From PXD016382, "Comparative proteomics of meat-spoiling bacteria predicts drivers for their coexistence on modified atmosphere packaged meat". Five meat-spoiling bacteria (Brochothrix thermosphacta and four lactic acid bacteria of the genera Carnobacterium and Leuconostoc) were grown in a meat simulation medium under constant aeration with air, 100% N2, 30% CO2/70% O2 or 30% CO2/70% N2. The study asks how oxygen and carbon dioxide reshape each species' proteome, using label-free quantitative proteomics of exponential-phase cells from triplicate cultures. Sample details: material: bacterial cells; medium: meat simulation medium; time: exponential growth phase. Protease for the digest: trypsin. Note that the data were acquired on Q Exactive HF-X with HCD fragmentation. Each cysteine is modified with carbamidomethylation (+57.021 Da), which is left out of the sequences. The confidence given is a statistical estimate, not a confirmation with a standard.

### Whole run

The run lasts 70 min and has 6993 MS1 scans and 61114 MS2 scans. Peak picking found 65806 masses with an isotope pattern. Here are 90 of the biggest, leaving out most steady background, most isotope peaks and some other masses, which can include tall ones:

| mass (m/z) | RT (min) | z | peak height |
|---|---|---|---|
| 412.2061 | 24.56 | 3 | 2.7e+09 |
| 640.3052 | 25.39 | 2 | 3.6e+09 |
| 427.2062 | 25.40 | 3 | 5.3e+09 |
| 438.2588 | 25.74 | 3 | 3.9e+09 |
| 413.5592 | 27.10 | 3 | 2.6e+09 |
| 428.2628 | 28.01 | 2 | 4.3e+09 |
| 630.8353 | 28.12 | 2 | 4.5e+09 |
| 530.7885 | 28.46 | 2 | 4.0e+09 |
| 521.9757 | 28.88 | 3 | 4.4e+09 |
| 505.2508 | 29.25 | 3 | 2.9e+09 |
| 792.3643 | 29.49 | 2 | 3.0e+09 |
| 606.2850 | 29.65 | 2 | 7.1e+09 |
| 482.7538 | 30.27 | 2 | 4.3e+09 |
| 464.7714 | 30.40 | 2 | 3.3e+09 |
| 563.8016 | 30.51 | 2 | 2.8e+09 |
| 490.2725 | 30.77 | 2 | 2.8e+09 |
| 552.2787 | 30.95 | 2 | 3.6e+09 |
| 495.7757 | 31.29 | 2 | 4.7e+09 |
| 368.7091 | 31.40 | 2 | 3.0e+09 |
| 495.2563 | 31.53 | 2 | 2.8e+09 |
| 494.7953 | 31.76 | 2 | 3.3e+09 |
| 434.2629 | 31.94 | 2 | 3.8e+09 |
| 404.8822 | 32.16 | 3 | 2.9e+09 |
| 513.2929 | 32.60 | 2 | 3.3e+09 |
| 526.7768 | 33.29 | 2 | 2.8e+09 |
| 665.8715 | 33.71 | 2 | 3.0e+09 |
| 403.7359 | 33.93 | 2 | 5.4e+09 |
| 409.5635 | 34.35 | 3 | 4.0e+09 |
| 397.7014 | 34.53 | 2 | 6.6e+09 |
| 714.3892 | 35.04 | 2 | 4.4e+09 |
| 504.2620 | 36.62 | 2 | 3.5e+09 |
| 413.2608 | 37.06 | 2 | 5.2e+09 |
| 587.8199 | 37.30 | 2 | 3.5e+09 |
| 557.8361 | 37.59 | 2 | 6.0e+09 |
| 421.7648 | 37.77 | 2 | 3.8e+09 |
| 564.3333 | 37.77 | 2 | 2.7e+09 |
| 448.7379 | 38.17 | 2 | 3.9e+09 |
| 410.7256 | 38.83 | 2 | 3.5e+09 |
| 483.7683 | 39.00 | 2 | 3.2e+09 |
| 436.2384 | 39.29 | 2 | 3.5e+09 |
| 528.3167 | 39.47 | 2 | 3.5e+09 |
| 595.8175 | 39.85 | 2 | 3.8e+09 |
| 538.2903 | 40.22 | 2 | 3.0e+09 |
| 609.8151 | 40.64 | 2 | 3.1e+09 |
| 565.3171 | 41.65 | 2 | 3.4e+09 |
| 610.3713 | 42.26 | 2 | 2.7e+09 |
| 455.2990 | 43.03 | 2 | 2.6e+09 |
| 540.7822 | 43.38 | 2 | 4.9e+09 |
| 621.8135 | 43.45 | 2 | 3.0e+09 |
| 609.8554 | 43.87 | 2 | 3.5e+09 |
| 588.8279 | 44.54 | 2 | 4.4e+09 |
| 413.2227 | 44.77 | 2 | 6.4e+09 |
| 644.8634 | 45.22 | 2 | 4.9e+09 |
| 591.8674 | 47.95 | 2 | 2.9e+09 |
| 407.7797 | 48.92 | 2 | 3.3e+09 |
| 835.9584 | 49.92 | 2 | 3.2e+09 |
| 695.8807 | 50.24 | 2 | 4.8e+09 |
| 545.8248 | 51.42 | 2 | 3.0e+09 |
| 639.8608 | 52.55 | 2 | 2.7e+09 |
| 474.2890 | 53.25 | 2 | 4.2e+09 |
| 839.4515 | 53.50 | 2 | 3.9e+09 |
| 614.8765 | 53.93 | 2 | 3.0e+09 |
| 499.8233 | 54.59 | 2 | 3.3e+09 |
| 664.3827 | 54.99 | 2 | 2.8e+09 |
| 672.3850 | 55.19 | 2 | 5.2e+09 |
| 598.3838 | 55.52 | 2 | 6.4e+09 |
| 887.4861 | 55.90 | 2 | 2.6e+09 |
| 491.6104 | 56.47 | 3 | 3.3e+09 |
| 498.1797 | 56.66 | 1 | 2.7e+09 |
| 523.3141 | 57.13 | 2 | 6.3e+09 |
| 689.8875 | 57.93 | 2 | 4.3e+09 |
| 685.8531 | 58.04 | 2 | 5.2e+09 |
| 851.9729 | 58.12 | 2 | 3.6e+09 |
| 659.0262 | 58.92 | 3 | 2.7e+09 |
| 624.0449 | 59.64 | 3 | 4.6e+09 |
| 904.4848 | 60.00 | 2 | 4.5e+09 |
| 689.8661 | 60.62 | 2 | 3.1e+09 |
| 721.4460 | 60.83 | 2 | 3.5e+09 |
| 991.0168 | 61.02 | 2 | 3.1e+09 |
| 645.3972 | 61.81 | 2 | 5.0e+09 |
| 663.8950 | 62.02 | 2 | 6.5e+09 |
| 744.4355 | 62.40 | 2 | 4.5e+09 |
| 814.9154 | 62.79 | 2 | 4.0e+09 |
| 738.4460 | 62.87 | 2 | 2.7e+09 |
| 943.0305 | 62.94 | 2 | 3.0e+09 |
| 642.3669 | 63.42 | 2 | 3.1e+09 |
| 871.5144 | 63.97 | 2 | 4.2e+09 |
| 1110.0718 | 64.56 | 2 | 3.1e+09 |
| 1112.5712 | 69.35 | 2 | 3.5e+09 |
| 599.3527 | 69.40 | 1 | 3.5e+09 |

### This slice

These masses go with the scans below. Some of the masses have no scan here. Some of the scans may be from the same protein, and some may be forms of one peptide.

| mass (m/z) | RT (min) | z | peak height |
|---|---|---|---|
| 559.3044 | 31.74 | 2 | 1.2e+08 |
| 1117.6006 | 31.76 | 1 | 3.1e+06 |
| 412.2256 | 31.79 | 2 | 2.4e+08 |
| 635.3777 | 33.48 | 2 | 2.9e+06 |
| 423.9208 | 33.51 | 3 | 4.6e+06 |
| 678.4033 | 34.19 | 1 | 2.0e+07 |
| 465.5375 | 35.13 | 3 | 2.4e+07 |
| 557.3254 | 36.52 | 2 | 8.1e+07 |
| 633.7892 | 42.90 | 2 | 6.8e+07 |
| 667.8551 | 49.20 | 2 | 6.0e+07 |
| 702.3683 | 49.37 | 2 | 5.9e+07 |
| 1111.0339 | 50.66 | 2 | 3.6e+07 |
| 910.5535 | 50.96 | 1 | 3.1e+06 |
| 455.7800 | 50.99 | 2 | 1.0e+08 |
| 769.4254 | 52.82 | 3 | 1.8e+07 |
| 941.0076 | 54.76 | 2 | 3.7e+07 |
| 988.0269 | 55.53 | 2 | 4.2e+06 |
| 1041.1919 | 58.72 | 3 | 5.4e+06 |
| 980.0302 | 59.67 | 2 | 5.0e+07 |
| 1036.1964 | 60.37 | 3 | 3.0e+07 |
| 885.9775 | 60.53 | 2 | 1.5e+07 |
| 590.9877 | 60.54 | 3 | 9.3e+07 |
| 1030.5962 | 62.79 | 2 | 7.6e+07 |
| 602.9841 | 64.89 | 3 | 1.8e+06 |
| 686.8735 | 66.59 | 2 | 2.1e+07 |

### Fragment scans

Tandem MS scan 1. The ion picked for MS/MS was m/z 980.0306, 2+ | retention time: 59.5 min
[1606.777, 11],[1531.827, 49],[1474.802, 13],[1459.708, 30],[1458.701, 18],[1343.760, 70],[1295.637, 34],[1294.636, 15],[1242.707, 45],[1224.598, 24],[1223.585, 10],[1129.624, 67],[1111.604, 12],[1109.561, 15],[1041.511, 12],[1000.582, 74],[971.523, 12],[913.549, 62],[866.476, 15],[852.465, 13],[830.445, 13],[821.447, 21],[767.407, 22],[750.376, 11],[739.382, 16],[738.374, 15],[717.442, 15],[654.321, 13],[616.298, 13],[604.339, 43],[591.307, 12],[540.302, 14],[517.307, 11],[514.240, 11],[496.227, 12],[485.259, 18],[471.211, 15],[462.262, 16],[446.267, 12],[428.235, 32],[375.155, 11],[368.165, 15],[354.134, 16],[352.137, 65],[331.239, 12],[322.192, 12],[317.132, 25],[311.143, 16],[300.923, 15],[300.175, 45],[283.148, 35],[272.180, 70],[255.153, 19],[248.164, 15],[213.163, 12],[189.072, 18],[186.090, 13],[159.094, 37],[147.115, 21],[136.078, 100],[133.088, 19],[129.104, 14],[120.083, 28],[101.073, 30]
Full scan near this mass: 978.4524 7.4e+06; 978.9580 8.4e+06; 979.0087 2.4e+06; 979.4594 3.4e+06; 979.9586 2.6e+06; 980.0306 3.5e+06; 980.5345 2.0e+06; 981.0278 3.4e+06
Fragment ions: y1 +K (147.115), y3 +AL (331.239), y4 +D (446.267), y5 +A (517.307), y6 +S (604.339), y9 +PVI (913.549), y10 +S (1000.582), y11 +E (1129.624), y12 +L (1242.707), y13 +T (1343.760), y14 +M (1474.802), y15 +G (1531.827), y16 2+ +Q (830.445), b2 +WL (300.175), b3 +Q (428.235), b4 +G (485.259), b5 +M (616.298), y1-H2O (129.104), y16-H2O 2+ (821.447), a2 (272.180), prec-NH3 2+ (971.523), int. QG (186.090), int. VI (213.163), int. QGM (317.132), imm Q (101.073), imm W (159.094)
Proposed peptide: WLQGMTLESPVISADALK
Confidence: firm, 99%
From: D-alanine--D-alanine ligase (ddl, A0A5F0MGW6)
Apparently also in the isolation window: MGYFYADQELFEDVTK [z=2] - b2 (189.072), y2 (248.164), b3 (352.137), y4 (462.262), y5 (591.307), y6 (738.374), y11 (1294.636)

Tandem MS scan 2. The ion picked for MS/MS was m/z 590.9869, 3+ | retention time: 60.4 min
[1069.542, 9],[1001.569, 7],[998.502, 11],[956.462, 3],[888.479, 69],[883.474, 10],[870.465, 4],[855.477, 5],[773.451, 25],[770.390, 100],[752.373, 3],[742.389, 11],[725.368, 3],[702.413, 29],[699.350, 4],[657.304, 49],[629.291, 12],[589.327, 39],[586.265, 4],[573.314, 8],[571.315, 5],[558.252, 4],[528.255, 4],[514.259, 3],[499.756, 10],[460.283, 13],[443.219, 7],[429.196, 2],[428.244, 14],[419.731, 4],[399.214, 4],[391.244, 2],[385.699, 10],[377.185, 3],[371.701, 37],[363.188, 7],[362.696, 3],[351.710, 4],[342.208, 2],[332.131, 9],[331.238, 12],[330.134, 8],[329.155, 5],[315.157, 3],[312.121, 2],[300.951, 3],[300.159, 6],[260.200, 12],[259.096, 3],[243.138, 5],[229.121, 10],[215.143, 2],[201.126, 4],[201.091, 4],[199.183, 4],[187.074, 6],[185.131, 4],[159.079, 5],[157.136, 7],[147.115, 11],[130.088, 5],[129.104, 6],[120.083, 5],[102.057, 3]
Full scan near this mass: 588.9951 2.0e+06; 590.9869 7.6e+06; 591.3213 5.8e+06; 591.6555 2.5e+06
Fragment ions: y1 +K (147.115), y2 +L (260.200), y3 +A (331.238), y4 +E (460.283), y5 +E (589.327), y6 +I (702.413), y6 2+ (351.710), y7 +A (773.451), y8 +D (888.479), y9 +I (1001.569), b4 (399.214), b5 +E (528.255), b6 +E (657.304), b6 2+ (329.155), b7 +L (770.390), b7 2+ (385.699), b8 +I (883.474), b9 +D (998.502), b9 2+ (499.756), b10 +A (1069.542), y1-H2O (129.104), y1-NH3 (130.088), y5-H2O (571.315), y8-H2O (870.465), b7-H2O (752.373), b7-NH3 2+ (377.185), a7 (742.389), a8 (855.477), int. AI-CO (157.136), int. DA-CO (159.079), int. AI (185.131), int. DA (187.074), int. EA (201.091), int. ID-CO (201.126), int. EL-CO (215.143), int. ID (229.121), int. EL (243.138), int. EE (259.096), int. IDA (300.159), int. EEA-H2O (312.121), int. EEA (330.134), int. LID (342.208), int. AIEE (443.219), imm E (102.057)
Proposed peptide: AGNREELIDAIEEALK
Confidence: firm, 99%
From: D-alanine--D-alanine ligase (ddl, A0A5F0MGW6)

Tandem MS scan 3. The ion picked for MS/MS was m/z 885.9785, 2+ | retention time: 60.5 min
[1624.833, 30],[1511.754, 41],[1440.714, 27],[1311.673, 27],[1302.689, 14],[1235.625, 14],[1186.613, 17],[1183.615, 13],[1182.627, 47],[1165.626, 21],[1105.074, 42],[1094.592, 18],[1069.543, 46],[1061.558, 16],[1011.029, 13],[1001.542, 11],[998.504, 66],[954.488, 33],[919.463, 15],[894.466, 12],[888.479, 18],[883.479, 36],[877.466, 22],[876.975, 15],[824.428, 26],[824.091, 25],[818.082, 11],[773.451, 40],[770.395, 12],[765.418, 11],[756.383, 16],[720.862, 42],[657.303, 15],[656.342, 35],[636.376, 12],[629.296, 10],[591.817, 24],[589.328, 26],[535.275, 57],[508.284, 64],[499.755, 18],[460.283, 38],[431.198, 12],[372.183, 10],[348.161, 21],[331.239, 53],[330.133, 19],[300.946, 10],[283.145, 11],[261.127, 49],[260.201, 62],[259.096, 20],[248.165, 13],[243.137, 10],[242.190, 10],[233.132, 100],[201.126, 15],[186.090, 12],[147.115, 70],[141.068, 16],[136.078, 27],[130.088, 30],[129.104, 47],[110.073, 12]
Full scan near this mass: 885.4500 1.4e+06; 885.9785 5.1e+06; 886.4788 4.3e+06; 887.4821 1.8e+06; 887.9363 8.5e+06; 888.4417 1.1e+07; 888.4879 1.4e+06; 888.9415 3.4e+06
The same neutral mass as scan 2, in a different charge state and at about the same time. The peaks in common include scan 2's b10, y1, y2, y3, y4, y5, y7 and y8.
Fragment ions: y1 +K (147.115), y2 +L (260.201), y3 +A (331.239), y4 +E (460.283), y5 +E (589.328), y7 +AI (773.451), y8 +D (888.479), b6 (657.303), b7 +L (770.395), b8 +I (883.479), b9 +D (998.504), b9 2+ (499.755), b10 +A (1069.543), b10 2+ (535.275), b11 +I (1182.627), b11 2+ (591.817), b12 +E (1311.673), b12 2+ (656.342), b13 +E (1440.714), b13 2+ (720.862), b14 +A (1511.754), b14 2+ (756.383), b15 +L (1624.833), y1-H2O (129.104), y1-NH3 (130.088), y2-H2O (242.190), prec-H2O 2+ (876.975), prec-NH3 2+ (877.466), int. EL (243.137), int. EE (259.096), int. EEA (330.133), int. EEL (372.183)
Proposed peptide: AGNREELIDAIEEALK
Confidence: firm, 99%
From: D-alanine--D-alanine ligase (ddl, A0A5F0MGW6)

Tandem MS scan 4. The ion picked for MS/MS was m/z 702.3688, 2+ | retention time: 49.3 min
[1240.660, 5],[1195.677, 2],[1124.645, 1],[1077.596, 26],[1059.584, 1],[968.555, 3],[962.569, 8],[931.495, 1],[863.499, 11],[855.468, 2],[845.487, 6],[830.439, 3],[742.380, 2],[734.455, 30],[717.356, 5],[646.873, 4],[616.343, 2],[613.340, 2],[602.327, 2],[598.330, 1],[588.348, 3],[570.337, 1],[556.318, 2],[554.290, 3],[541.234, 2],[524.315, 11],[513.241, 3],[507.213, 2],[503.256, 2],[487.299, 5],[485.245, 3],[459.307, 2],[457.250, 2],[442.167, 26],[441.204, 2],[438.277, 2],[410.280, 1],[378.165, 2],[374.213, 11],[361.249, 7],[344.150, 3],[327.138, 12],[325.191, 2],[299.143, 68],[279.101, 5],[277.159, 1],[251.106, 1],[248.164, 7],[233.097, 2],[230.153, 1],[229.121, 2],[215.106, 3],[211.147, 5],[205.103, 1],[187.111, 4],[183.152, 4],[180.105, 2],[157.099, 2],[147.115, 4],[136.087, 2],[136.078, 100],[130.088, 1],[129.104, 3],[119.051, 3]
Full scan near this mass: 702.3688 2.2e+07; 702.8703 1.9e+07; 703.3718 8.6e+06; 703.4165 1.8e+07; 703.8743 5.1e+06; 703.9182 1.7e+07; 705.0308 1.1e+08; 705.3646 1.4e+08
Fragment ions: y1 +K (147.115), y2 +T (248.164), y3 +I (361.249), y4 +Y (524.315), y6 +PI (734.455), y7 +E (863.499), y8 +V (962.569), y9 +D (1077.596), y10 +Y (1240.660), b2 +YY (327.138), b3 +D (442.167), b4 +V (541.234), y1-H2O (129.104), y1-NH3 (130.088), y2-H2O (230.153), y7-H2O (845.487), y9-H2O (1059.584), a2 (299.143), a4 (513.241), int. PI-CO (183.152), int. DV-CO (187.111), int. PI (211.147), int. DV (215.106), int. VE (229.121), int. YD-CO (251.106), int. IY (277.159), int. YD (279.101), int. DVE (344.150), int. PIY (374.213), int. DVEP (441.204), int. PIYI (487.299), int. EPIY (503.256), int. YDVE (507.213), int. PIYIT (588.348), imm Y (136.078)
Proposed peptide: YYDVEPIYITK
Confidence: firm, 99%
From: D-alanine--D-alanine ligase (ddl, A0A5F0MGW6)

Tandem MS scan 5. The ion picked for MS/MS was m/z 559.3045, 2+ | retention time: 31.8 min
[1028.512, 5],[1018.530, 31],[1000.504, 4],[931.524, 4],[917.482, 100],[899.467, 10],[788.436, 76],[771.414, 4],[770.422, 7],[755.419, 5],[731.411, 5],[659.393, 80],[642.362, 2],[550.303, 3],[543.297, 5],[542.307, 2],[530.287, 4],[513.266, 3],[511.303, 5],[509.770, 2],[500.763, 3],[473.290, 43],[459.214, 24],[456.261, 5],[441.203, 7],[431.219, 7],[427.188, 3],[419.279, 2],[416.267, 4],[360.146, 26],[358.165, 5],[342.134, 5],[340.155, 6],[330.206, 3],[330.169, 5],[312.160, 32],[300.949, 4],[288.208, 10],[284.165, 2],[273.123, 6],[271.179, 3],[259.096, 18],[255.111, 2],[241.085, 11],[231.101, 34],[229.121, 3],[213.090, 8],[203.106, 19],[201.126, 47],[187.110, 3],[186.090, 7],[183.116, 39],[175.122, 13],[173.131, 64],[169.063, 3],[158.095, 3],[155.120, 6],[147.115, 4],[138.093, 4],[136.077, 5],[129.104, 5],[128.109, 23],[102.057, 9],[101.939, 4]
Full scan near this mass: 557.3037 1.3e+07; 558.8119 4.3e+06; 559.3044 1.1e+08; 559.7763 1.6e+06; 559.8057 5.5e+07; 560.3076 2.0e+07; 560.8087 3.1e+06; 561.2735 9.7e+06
Fragment ions: y1 +R (175.122), y2 +L (288.208), y3 +Q (416.267), y4 +G (473.290), y6 +VS (659.393), y7 +E (788.436), y8 +E (917.482), y9 +T (1018.530), y9 2+ (509.770), b2 +VT (201.126), b3 +E (330.169), b4 +E (459.214), y1-NH3 (158.095), y2-NH3 (271.179), y4-NH3 (456.261), y5-H2O (542.307), y5-NH3 (543.297), y6-NH3 (642.362), y7-H2O (770.422), y7-NH3 (771.414), y8-H2O (899.467), y9-H2O 2+ (500.763), b2-H2O (183.116), b3-H2O (312.160), b4-H2O (441.203), a2 (173.131), a4 (431.219), prec-H2O 2+ (550.303), int. GQ (186.090), int. VS (187.110), int. TE-CO (203.106), int. TE-H2O (213.090), int. EV (229.121), int. TE (231.101), int. EE-H2O (241.085), int. SGQ-H2O (255.111), int. EE (259.096), int. SGQ (273.123), int. EEV-H2O (340.155), int. TEE-H2O (342.134), int. EEV (358.165), int. TEE (360.146), imm E (102.057)
Proposed peptide: VTEEVSGQLR
Confidence: firm, 99%
From: D-alanine--D-alanine ligase (ddl, A0A5F0MGW6)

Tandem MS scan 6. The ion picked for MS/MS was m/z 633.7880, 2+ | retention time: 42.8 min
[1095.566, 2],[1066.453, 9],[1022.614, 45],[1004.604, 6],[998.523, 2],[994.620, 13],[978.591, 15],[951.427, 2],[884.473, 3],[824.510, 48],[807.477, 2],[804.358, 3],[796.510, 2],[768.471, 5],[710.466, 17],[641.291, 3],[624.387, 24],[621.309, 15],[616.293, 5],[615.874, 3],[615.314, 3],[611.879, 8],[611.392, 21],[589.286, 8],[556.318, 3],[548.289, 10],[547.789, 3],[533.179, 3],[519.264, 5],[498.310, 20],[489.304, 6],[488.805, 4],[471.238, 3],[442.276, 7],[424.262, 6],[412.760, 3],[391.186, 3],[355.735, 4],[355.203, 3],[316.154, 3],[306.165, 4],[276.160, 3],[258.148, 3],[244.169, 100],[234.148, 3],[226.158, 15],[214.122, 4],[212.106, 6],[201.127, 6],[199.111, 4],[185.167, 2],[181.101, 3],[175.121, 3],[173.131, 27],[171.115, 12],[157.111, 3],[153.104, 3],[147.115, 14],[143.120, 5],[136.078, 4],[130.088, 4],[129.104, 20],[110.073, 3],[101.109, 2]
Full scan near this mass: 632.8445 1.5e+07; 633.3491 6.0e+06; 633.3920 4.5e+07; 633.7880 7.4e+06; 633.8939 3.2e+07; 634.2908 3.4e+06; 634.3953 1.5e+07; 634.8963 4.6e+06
Fragment ions: y1 +K (147.115), y2 +S (234.148), y5 +DYE (641.291), y6 +Y (804.358), y7 +F (951.427), y8 +D (1066.453), b2 +TV (201.127), b3 +D (316.154), y1-H2O (129.104), y1-NH3 (130.088), a2 (173.131), imm K (101.109), imm Y (136.078)
Proposed peptide: TVDFYDYESK
Confidence: good, 90%
From: D-alanine--D-alanine ligase (ddl, A0A5F0MGW6)
Apparently also in the isolation window: RLIDIVNPTPK [z=2] - y2 (244.169), y4 (442.276), b4 (498.310), y5 (556.318), b6 (710.466), y7 (768.471), b7 (824.510), b9 (1022.614)

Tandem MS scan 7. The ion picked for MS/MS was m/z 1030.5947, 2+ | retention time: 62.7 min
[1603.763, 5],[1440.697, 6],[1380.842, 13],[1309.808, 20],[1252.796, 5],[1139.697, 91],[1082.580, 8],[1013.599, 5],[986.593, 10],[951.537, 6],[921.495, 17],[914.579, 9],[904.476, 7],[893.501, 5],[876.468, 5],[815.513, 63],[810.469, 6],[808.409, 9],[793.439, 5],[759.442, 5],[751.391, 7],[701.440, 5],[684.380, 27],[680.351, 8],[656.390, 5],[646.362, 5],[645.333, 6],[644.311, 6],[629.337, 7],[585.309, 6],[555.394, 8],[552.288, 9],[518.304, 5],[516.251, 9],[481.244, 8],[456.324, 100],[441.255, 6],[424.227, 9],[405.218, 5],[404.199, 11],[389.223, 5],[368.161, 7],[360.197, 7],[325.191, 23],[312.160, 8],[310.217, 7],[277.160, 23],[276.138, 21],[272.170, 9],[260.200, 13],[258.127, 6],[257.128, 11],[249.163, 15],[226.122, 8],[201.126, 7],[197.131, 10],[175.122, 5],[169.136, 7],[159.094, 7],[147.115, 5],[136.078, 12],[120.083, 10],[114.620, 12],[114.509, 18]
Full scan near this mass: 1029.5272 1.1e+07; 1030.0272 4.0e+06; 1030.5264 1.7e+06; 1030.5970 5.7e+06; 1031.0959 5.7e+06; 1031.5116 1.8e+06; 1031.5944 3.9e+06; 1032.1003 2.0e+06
Fragment ions: y1 +K (147.115), y2 +L (260.200), y4 +PV (456.324), y5 +V (555.394), y7 +PY (815.513), y8 +V (914.579), y10 +PQ (1139.697), y12 +GL (1309.808), y13 +A (1380.842), b2 +YL (277.160), b3 +F (424.227), b4 +Q (552.288), b5 +Q (680.351), b6 +A (751.391), b7 +G (808.409), b8 +L (921.495), y15-NH3 2+ (810.469), b8-NH3 (904.476), a2 (249.163), a8 (893.501), int. VP-CO (169.136), int. VP (197.131), int. PQ (226.122), int. QQ (257.128), int. FQ (276.138), int. PVL (310.217), int. PQV (325.191), int. VPY (360.197), int. LFQ (389.223), int. FQQ (404.199), int. PQVPY (585.309), int. PQVPYV (684.380), imm F (120.083), imm Y (136.078)
Proposed peptide: YLFQQAGLPQVPYVPVLK
Confidence: firm, 99%
From: D-alanine--D-alanine ligase (ddl, A0A5F0MGW6)
Apparently also in the isolation window: TVAWYDNEMSYTAQLIR [z=2] - y1 (175.122), b2 (201.126), y6 (701.440), y8 (951.537), y9 (1082.580), y12 (1440.697), y13 (1603.763)

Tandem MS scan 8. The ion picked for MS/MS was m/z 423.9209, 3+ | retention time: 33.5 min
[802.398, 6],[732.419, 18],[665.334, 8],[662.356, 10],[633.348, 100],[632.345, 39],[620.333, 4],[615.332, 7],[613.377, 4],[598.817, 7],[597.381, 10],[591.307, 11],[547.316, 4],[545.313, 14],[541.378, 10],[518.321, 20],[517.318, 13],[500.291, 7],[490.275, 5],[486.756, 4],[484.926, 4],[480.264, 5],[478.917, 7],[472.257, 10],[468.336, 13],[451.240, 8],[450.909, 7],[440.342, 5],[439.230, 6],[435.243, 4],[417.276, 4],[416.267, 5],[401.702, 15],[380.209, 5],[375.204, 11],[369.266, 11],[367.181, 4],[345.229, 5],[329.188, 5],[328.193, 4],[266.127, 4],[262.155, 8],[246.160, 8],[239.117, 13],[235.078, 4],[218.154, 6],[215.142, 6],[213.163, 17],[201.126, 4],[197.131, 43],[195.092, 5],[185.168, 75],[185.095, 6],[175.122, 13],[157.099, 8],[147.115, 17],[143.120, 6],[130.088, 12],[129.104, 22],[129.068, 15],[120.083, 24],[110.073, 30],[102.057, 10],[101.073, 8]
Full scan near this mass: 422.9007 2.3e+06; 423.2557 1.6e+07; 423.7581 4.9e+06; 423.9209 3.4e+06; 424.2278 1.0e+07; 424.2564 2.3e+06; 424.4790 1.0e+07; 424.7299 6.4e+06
Fragment ions: y1 +R (175.122), y2 +A (246.160), y3 +E (375.204), y5 +GI (545.313), b3 +RIV (369.266), b4 +V (468.336), b5 +E (597.381), a4 (440.342), imm Q (101.073), imm E (102.057)
Proposed peptide: RIVVEQGIEAR
Confidence: good, 90%
From: D-alanine--D-alanine ligase (ddl, A0A5F0MGW6)

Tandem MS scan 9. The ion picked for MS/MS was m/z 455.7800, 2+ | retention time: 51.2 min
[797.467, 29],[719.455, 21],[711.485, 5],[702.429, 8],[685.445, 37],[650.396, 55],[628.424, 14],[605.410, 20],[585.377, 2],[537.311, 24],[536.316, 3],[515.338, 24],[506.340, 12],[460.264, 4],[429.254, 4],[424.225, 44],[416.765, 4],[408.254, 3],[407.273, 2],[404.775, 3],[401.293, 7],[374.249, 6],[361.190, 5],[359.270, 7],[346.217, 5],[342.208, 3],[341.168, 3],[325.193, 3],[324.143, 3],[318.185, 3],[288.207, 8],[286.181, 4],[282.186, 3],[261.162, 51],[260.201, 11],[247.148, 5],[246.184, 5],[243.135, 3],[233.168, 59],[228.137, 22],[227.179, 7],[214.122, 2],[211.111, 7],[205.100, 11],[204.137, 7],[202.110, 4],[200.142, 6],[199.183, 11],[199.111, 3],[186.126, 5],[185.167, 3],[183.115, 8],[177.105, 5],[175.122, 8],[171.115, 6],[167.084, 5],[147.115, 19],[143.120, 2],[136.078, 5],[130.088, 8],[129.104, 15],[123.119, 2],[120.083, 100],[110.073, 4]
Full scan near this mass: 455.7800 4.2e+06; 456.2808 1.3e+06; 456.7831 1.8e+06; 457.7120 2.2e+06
Fragment ions: y1 +K (147.115), y2 +G (204.137), y4 +YG (424.225), y5 +I (537.311), y7 +FL (797.467), b2 +IF (261.162), b3 +L (374.249), b5 +IY (650.396), y1-H2O (129.104), y1-NH3 (130.088), y2-H2O (186.126), a2 (233.168), int. LI-CO (199.183), int. LI (227.179), imm F (120.083), imm Y (136.078)
Proposed peptide: IFLIYGGK
Confidence: firm, 99%
From: D-alanine--D-alanine ligase (ddl, A0A5F0MGW6)

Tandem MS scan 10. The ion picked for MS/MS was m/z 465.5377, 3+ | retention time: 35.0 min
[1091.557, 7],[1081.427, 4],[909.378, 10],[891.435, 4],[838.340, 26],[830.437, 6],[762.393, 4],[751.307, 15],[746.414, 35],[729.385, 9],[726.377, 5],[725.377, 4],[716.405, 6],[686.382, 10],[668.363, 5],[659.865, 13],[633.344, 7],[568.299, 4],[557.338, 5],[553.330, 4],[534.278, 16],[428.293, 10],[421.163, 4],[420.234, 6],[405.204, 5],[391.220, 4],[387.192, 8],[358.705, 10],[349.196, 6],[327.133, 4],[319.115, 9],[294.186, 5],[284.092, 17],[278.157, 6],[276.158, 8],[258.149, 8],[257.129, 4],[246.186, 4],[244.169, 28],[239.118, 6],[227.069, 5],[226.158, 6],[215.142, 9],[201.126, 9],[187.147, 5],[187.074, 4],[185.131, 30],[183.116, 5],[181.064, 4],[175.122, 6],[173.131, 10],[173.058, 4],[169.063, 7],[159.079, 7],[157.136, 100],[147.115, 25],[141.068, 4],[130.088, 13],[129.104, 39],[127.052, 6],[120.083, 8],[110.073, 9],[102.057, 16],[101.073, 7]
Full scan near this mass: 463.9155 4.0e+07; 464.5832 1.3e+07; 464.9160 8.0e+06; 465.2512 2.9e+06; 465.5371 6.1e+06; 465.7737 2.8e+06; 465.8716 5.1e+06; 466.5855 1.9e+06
Fragment ions: none
Proposed peptide: no peptide assigned

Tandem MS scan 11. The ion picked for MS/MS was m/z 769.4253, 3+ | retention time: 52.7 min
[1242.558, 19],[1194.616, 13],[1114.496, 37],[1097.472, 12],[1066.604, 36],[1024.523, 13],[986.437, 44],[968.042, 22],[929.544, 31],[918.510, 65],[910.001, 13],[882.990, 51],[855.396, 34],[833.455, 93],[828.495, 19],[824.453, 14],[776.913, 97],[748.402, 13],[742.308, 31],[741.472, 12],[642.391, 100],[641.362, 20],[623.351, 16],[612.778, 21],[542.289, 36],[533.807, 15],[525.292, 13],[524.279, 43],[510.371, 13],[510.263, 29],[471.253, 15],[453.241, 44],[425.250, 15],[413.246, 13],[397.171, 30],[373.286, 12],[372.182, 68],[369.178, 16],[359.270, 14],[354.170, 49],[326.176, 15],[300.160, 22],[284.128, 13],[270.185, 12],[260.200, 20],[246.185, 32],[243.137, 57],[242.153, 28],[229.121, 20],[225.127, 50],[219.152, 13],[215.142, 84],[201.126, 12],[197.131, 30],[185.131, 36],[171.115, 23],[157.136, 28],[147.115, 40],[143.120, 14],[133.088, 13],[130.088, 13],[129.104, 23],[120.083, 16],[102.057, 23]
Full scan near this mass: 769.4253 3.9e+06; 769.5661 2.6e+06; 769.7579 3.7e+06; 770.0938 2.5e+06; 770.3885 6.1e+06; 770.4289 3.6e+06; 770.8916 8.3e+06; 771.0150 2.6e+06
Fragment ions: y1 +K (147.115), y2 +V (246.185), y3 +I (359.270), y6 +PGE (642.391), y8 +SV (828.495), y9 +T (929.544), y10 +H (1066.604), y10 2+ (533.807), y14 2+ (748.402), y15 2+ +G (776.913), y16 2+ +L (833.455), y17 2+ +V (882.990), y18 2+ +A (918.510), y19 2+ +V (968.042), b2 +EL (243.137), b3 +E (372.182), b4 +V (471.253), b5 +A (542.289), b6 +V (641.362), y1-H2O (129.104), y1-NH3 (130.088), y10-NH3 2+ (525.292), y16-H2O 2+ (824.453), y18-NH3 2+ (910.001), b2-H2O (225.127), b3-H2O (354.170), b4-H2O (453.241), b5-H2O (524.279), b6-H2O (623.351), a1 (102.057), a2 (215.142), int. VA-CO (143.120), int. VA (171.115), int. VP (197.131), int. EV-CO (201.126), int. EV (229.121), int. VAV (270.185), int. PGE (284.128), int. EVA (300.160), int. LEVA (413.246)
Proposed peptide: ELEVAVLGNSDIHTSVPGEIVK
Confidence: firm, 99%
From: D-alanine--D-alanine ligase (ddl, A0A5F0MGW6)

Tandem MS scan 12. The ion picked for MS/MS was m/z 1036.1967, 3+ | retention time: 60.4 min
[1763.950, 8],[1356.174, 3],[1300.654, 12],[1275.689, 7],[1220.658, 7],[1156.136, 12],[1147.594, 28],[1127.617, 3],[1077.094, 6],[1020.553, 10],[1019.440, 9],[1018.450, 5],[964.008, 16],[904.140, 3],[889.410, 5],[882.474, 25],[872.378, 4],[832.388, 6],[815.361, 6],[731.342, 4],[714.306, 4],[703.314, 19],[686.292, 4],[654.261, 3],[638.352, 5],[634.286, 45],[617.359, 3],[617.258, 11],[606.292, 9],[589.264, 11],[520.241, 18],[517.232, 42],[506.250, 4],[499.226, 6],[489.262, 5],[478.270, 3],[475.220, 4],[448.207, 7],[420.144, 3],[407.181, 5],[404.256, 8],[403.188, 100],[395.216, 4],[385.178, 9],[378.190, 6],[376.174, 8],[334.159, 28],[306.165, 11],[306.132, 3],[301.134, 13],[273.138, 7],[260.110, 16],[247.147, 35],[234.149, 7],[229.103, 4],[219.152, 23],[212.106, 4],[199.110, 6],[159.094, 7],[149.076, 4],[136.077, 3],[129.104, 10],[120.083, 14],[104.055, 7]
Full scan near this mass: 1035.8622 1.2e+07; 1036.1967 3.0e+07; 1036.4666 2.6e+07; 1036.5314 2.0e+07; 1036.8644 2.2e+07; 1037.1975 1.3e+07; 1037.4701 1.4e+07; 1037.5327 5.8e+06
Fragment ions: y2 +SK (234.149), y4 +GI (404.256), y12 (1147.594), y13 +K (1275.689), y13 2+ (638.352), y17 (1763.950), y17 2+ (882.474), y18 2+ +Y (964.008), y19 2+ +L (1020.553), y20 2+ +L (1077.094), y21 2+ +T (1127.617), y22 2+ +G (1156.136), y23 2+ +E (1220.658), b2 +VF (247.147), b3 +M (378.190), b4 +Q (506.250), y1-H2O (129.104), y25-NH3 2+ (1356.174), a2 (219.152), int. PMF (376.174), int. FMQ (407.181), int. MQC (420.144), int. PMFI (489.262), int. PMFIK (617.359), imm M (104.055), imm F (120.083), imm Y (136.077)
Proposed peptide: VFMQCEGTLLYPMFIKPANMGSSVGISK at M+1
Confidence: firm, 99%
From: D-alanine--D-alanine ligase (ddl, A0A5F0MGW6)

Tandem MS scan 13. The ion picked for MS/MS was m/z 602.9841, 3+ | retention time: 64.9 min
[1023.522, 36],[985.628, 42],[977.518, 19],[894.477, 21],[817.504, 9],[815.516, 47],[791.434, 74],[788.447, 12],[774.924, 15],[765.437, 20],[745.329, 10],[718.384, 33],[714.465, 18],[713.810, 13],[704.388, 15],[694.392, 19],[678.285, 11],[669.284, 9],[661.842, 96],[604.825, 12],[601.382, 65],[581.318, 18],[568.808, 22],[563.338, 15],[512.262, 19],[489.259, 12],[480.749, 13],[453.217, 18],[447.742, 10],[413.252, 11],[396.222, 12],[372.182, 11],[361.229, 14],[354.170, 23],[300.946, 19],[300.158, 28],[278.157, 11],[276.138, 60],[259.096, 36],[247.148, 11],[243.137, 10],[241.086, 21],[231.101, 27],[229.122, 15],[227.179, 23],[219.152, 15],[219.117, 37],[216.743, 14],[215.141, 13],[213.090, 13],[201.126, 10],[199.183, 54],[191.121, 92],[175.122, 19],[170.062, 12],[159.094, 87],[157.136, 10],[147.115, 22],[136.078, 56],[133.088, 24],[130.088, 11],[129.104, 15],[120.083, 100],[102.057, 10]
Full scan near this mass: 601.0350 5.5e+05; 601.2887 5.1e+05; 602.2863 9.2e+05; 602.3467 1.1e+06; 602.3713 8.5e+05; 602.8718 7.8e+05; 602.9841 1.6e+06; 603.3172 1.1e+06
Fragment ions: y1 +R (175.122), y3 +YD (453.217), y4 +K (581.318), y5 +L (694.392), y6 +A (765.437), y7 +E (894.477), y7 2+ (447.742), y8 +E (1023.522), y8 2+ (512.262), y9 2+ +I (568.808), y11 2+ +DA (661.842), y12 2+ +I (718.384), y13 2+ +L (774.924), b2 +EE (259.096), b3 +L (372.182), b2-H2O (241.086), b3-H2O (354.170), a1 (102.057), a2 (231.101), int. IDA (300.158), imm Y (136.078)
Proposed peptide: EELIDAIEEALKYDR
Confidence: firm, 99%
From: D-alanine--D-alanine ligase (ddl, A0A5F0MGW6)
Apparently also in the isolation window: AFGLTIPLMLK [z=2] - y1 (147.115), b2 (219.117), b3 (276.138), y5 (601.382), y6 (714.465), y7 (815.516), y9 (985.628)

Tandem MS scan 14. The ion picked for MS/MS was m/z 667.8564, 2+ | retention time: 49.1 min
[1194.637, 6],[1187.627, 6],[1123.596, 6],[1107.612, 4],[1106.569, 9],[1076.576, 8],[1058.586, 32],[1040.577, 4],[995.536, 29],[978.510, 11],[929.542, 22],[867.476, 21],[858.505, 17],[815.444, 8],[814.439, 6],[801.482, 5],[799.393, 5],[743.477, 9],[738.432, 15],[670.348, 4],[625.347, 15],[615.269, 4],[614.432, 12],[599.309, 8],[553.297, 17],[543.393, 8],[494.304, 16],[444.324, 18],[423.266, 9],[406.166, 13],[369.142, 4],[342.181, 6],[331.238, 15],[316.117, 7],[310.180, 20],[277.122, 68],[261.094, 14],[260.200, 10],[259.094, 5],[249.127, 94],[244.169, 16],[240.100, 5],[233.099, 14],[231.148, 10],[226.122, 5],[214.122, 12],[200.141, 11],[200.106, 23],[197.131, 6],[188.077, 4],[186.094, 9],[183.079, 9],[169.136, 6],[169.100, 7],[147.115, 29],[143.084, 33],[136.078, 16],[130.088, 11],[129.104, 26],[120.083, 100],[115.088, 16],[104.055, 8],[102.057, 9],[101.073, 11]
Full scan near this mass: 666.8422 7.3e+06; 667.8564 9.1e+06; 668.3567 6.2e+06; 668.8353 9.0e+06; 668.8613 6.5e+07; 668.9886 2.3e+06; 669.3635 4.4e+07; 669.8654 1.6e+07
Fragment ions: y1 +K (147.115), y2 +I (260.200), y3 +A (331.238), y4 +L (444.324), y5 +V (543.393), y6 +A (614.432), y7 +E (743.477), y8 +D (858.505), y9 +A (929.542), y10 +E (1058.586), y11 +E (1187.627), b2 +FE (277.122), b3 +E (406.166), y1-H2O (129.104), y1-NH3 (130.088), y10-H2O (1040.577), a2 (249.127), int. EE (259.094), int. EAD (316.117), imm E (102.057), imm F (120.083)
Proposed peptide: FEEADEAVLAIK
Confidence: firm, 99%
From: D-alanine--D-alanine ligase (ddl, A0A5F0MGW6)

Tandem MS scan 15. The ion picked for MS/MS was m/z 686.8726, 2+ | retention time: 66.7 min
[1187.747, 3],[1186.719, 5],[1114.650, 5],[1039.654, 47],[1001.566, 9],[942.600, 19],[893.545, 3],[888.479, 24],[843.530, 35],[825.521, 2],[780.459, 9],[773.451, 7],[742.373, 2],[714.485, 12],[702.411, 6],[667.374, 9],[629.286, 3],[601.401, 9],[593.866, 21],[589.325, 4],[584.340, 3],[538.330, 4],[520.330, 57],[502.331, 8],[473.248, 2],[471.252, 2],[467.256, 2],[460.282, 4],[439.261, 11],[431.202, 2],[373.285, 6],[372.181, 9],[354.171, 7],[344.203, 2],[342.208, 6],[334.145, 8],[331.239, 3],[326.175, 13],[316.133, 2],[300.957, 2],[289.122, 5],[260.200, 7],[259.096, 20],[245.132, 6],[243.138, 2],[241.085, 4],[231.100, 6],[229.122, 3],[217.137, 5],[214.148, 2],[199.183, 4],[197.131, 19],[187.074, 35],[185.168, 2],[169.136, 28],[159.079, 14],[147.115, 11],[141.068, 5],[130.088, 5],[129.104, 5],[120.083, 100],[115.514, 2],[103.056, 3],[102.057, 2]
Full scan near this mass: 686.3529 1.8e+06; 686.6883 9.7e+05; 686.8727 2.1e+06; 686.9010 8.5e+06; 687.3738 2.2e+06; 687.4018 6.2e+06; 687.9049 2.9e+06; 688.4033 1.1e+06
Against scan 2, the neutral mass is about 398.21 Da lighter. Shared peaks include scan 2's y2, y3, y4, y5, y6, y7, y8 and y9. Shifted by that mass: scan 2's b6 to 259.096 (b2 here), b7 to 372.181 (b3 here).
Fragment ions: y1 +K (147.115), y2 +L (260.200), y3 +A (331.239), y4 +E (460.282), y5 +E (589.325), y6 +I (702.411), y7 +A (773.451), y8 +D (888.479), y9 +I (1001.566), y10 +L (1114.650), b2 +EE (259.096), b3 +L (372.181), y1-H2O (129.104), y1-NH3 (130.088), b2-H2O (241.085), b3-H2O (354.171), b4-H2O (467.256), a1 (102.057), a2 (231.100)
Proposed peptide: EELIDAIEEALK
Confidence: firm, 99%
From: D-alanine--D-alanine ligase (ddl, A0A5F0MGW6)
Apparently also in the isolation window: GEFPVELVELLK [z=2] - b2 (187.074), b3 (334.145), y3 (373.285), y4 (502.331), y5 (601.401), y6 (714.485), y7 (843.530), y8 (942.600), y9 (1039.654), y10 (1186.719)

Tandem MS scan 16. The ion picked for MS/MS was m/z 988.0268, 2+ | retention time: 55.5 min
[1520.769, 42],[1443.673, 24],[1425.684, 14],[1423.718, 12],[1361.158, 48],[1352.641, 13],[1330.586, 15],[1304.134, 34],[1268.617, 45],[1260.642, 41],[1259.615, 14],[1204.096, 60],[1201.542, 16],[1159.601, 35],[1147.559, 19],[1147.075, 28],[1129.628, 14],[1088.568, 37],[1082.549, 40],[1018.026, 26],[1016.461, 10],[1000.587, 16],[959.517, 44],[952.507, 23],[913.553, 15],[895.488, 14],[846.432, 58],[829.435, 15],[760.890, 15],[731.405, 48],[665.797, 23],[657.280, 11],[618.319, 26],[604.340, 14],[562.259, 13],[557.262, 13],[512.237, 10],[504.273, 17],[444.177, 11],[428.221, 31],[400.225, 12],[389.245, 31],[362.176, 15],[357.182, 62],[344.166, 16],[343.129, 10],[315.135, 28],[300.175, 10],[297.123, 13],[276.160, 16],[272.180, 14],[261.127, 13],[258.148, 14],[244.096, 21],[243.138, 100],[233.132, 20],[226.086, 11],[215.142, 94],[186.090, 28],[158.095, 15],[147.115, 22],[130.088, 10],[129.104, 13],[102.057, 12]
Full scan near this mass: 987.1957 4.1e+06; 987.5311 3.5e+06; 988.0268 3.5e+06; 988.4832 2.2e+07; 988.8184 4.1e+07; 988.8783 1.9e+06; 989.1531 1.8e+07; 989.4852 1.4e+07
Compared with scan 1, this peptide measures about 15.99 Da heavier. The peaks in common include scan 1's b2, y1, y6, y9, y10 and y11.
Fragment ions: y1 +K (147.115), y6 (604.340), y9 +PVI (913.553), y10 +S (1000.587), y11 +E (1129.628), b2 +WL (300.175), b7 (846.432), y1-H2O (129.104), y1-NH3 (130.088), y16-H2O 2+ (829.435), a2 (272.180), imm E (102.057)
Proposed peptide: WLQGM(ox)TLESPVISADALK
Confidence: good, 90%
From: D-alanine--D-alanine ligase (ddl, A0A5F0MGW6)

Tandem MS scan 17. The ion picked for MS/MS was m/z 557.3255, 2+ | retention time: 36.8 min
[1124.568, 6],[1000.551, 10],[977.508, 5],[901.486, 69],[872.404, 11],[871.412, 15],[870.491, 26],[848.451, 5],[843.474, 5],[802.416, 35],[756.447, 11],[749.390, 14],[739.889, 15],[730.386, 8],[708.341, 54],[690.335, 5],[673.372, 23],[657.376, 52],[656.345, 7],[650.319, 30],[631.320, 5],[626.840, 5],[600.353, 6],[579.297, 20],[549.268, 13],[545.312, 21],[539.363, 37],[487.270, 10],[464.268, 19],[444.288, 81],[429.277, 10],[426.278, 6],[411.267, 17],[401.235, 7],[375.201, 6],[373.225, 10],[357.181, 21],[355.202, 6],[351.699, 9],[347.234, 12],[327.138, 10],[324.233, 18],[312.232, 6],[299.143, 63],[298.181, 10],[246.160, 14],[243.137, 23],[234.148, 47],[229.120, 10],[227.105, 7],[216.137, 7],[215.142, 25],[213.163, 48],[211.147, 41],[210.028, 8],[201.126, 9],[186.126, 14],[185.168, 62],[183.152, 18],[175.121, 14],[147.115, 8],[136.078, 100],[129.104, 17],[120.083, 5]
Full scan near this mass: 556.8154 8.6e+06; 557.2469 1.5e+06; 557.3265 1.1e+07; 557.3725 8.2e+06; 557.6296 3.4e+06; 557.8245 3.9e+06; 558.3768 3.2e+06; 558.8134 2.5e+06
Relative to scan 8, the neutral mass is about 156.10 Da lighter. Recurring here: that scan's y1, y2, y3 and y5. Moved by the same mass: that scan's b3 to 213.163 (b2 here), b4 to 312.232 (b3 here).
Fragment ions: y1 +R (175.121), y2 +A (246.160), y3 +E (375.201), y5 +GI (545.312), y6 +Q (673.372), y7 +E (802.416), y8 +V (901.486), y9 +V (1000.551), b2 +IV (213.163), b3 +V (312.232), y6-NH3 (656.345), a2 (185.168), int. VEQ (357.181)
Proposed peptide: IVVEQGIEAR
Confidence: firm, 99%
From: D-alanine--D-alanine ligase (ddl, A0A5F0MGW6)

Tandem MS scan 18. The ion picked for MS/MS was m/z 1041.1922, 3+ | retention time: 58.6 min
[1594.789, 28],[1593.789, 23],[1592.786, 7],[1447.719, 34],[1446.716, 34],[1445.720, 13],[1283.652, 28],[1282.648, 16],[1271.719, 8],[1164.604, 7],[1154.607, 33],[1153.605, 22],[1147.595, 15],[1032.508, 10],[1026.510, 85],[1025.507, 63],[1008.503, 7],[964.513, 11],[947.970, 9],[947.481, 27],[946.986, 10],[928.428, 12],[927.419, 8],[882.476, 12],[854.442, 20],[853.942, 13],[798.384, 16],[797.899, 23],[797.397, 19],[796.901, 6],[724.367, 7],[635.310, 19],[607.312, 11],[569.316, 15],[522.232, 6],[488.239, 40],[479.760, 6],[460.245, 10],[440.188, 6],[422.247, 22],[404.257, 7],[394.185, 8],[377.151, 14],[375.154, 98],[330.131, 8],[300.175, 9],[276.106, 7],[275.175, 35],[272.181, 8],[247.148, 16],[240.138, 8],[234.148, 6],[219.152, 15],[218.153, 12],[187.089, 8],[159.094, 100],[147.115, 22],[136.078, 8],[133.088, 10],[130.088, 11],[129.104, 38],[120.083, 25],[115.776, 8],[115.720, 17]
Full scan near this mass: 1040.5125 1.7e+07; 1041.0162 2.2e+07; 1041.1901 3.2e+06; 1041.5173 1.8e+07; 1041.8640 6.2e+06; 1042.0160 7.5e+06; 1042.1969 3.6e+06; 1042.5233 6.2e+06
Fragment ions: y1 +K (147.115), y2 +S (234.148), y4 +GI (404.257), y12 (1147.595), y17 2+ (882.476), b2 +VF (247.148), b3 +M(ox) (394.185), y1-H2O (129.104), y1-NH3 (130.088), a2 (219.152), imm F (120.083), imm Y (136.078)
Proposed peptide: VFM(ox)QCEGTLLYPMFIKPANMGSSVGISK
Confidence: good, 90%
From: D-alanine--D-alanine ligase (ddl, A0A5F0MGW6)
Apparently also in the isolation window: GMWLFYEKPETEFFGAK [z=2] - y2 (218.153), y3 (275.175), b3 (375.154), y4 (422.247), b4 (488.239), y5 (569.316), b5 (635.310), b7 (927.419), y9 (1025.507), y10 (1153.605), y11 (1282.648), y12 (1445.720), y13 (1592.786)

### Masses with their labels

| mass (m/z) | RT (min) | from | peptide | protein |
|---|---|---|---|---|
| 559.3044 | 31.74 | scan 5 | VTEEVSGQLR | ddl |
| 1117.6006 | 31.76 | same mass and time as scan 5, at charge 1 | VTEEVSGQLR | ddl |
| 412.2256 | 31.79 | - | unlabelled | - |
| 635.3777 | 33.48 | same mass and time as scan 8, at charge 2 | RIVVEQGIEAR | ddl |
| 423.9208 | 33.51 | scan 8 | RIVVEQGIEAR | ddl |
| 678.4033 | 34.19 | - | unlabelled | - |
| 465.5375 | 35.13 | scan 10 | unlabelled | - |
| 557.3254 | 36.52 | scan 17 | IVVEQGIEAR | ddl |
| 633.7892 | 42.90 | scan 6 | TVDFYDYESK | ddl |
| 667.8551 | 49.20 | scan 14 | FEEADEAVLAIK | ddl |
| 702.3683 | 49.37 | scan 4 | YYDVEPIYITK | ddl |
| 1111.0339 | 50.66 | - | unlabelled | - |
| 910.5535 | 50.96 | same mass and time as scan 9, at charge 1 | IFLIYGGK | ddl |
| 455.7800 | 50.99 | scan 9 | IFLIYGGK | ddl |
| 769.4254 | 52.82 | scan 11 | ELEVAVLGNSDIHTSVPGEIVK | ddl |
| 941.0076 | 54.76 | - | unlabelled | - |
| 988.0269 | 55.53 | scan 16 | WLQGM(ox)TLESPVISADALK | ddl |
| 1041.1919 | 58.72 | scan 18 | VFM(ox)QCEGTLLYPMFIKPANMGSSVGISK | ddl |
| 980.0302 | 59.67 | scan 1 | WLQGMTLESPVISADALK | ddl |
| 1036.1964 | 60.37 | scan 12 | VFMQCEGTLLYPMFIKPANMGSSVGISK at M+1 | ddl |
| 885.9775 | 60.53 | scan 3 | AGNREELIDAIEEALK | ddl |
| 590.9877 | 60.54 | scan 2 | AGNREELIDAIEEALK | ddl |
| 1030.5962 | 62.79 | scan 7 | YLFQQAGLPQVPYVPVLK | ddl |
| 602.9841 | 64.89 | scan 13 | EELIDAIEEALKYDR | ddl |
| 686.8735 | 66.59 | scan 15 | EELIDAIEEALK | ddl |

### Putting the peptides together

- Scans 1, 2, 3, 4, 5, 6, 7, 8, 9, 11, 12, 13, 14, 15, 16, 17 and 18: 14 peptides of D-alanine--D-alanine ligase (ddl, A0A5F0MGW6). These scans cover residues 3-10, 32-42, 46-75, 141-158, 168-257 and 271-280 of its 363 residues.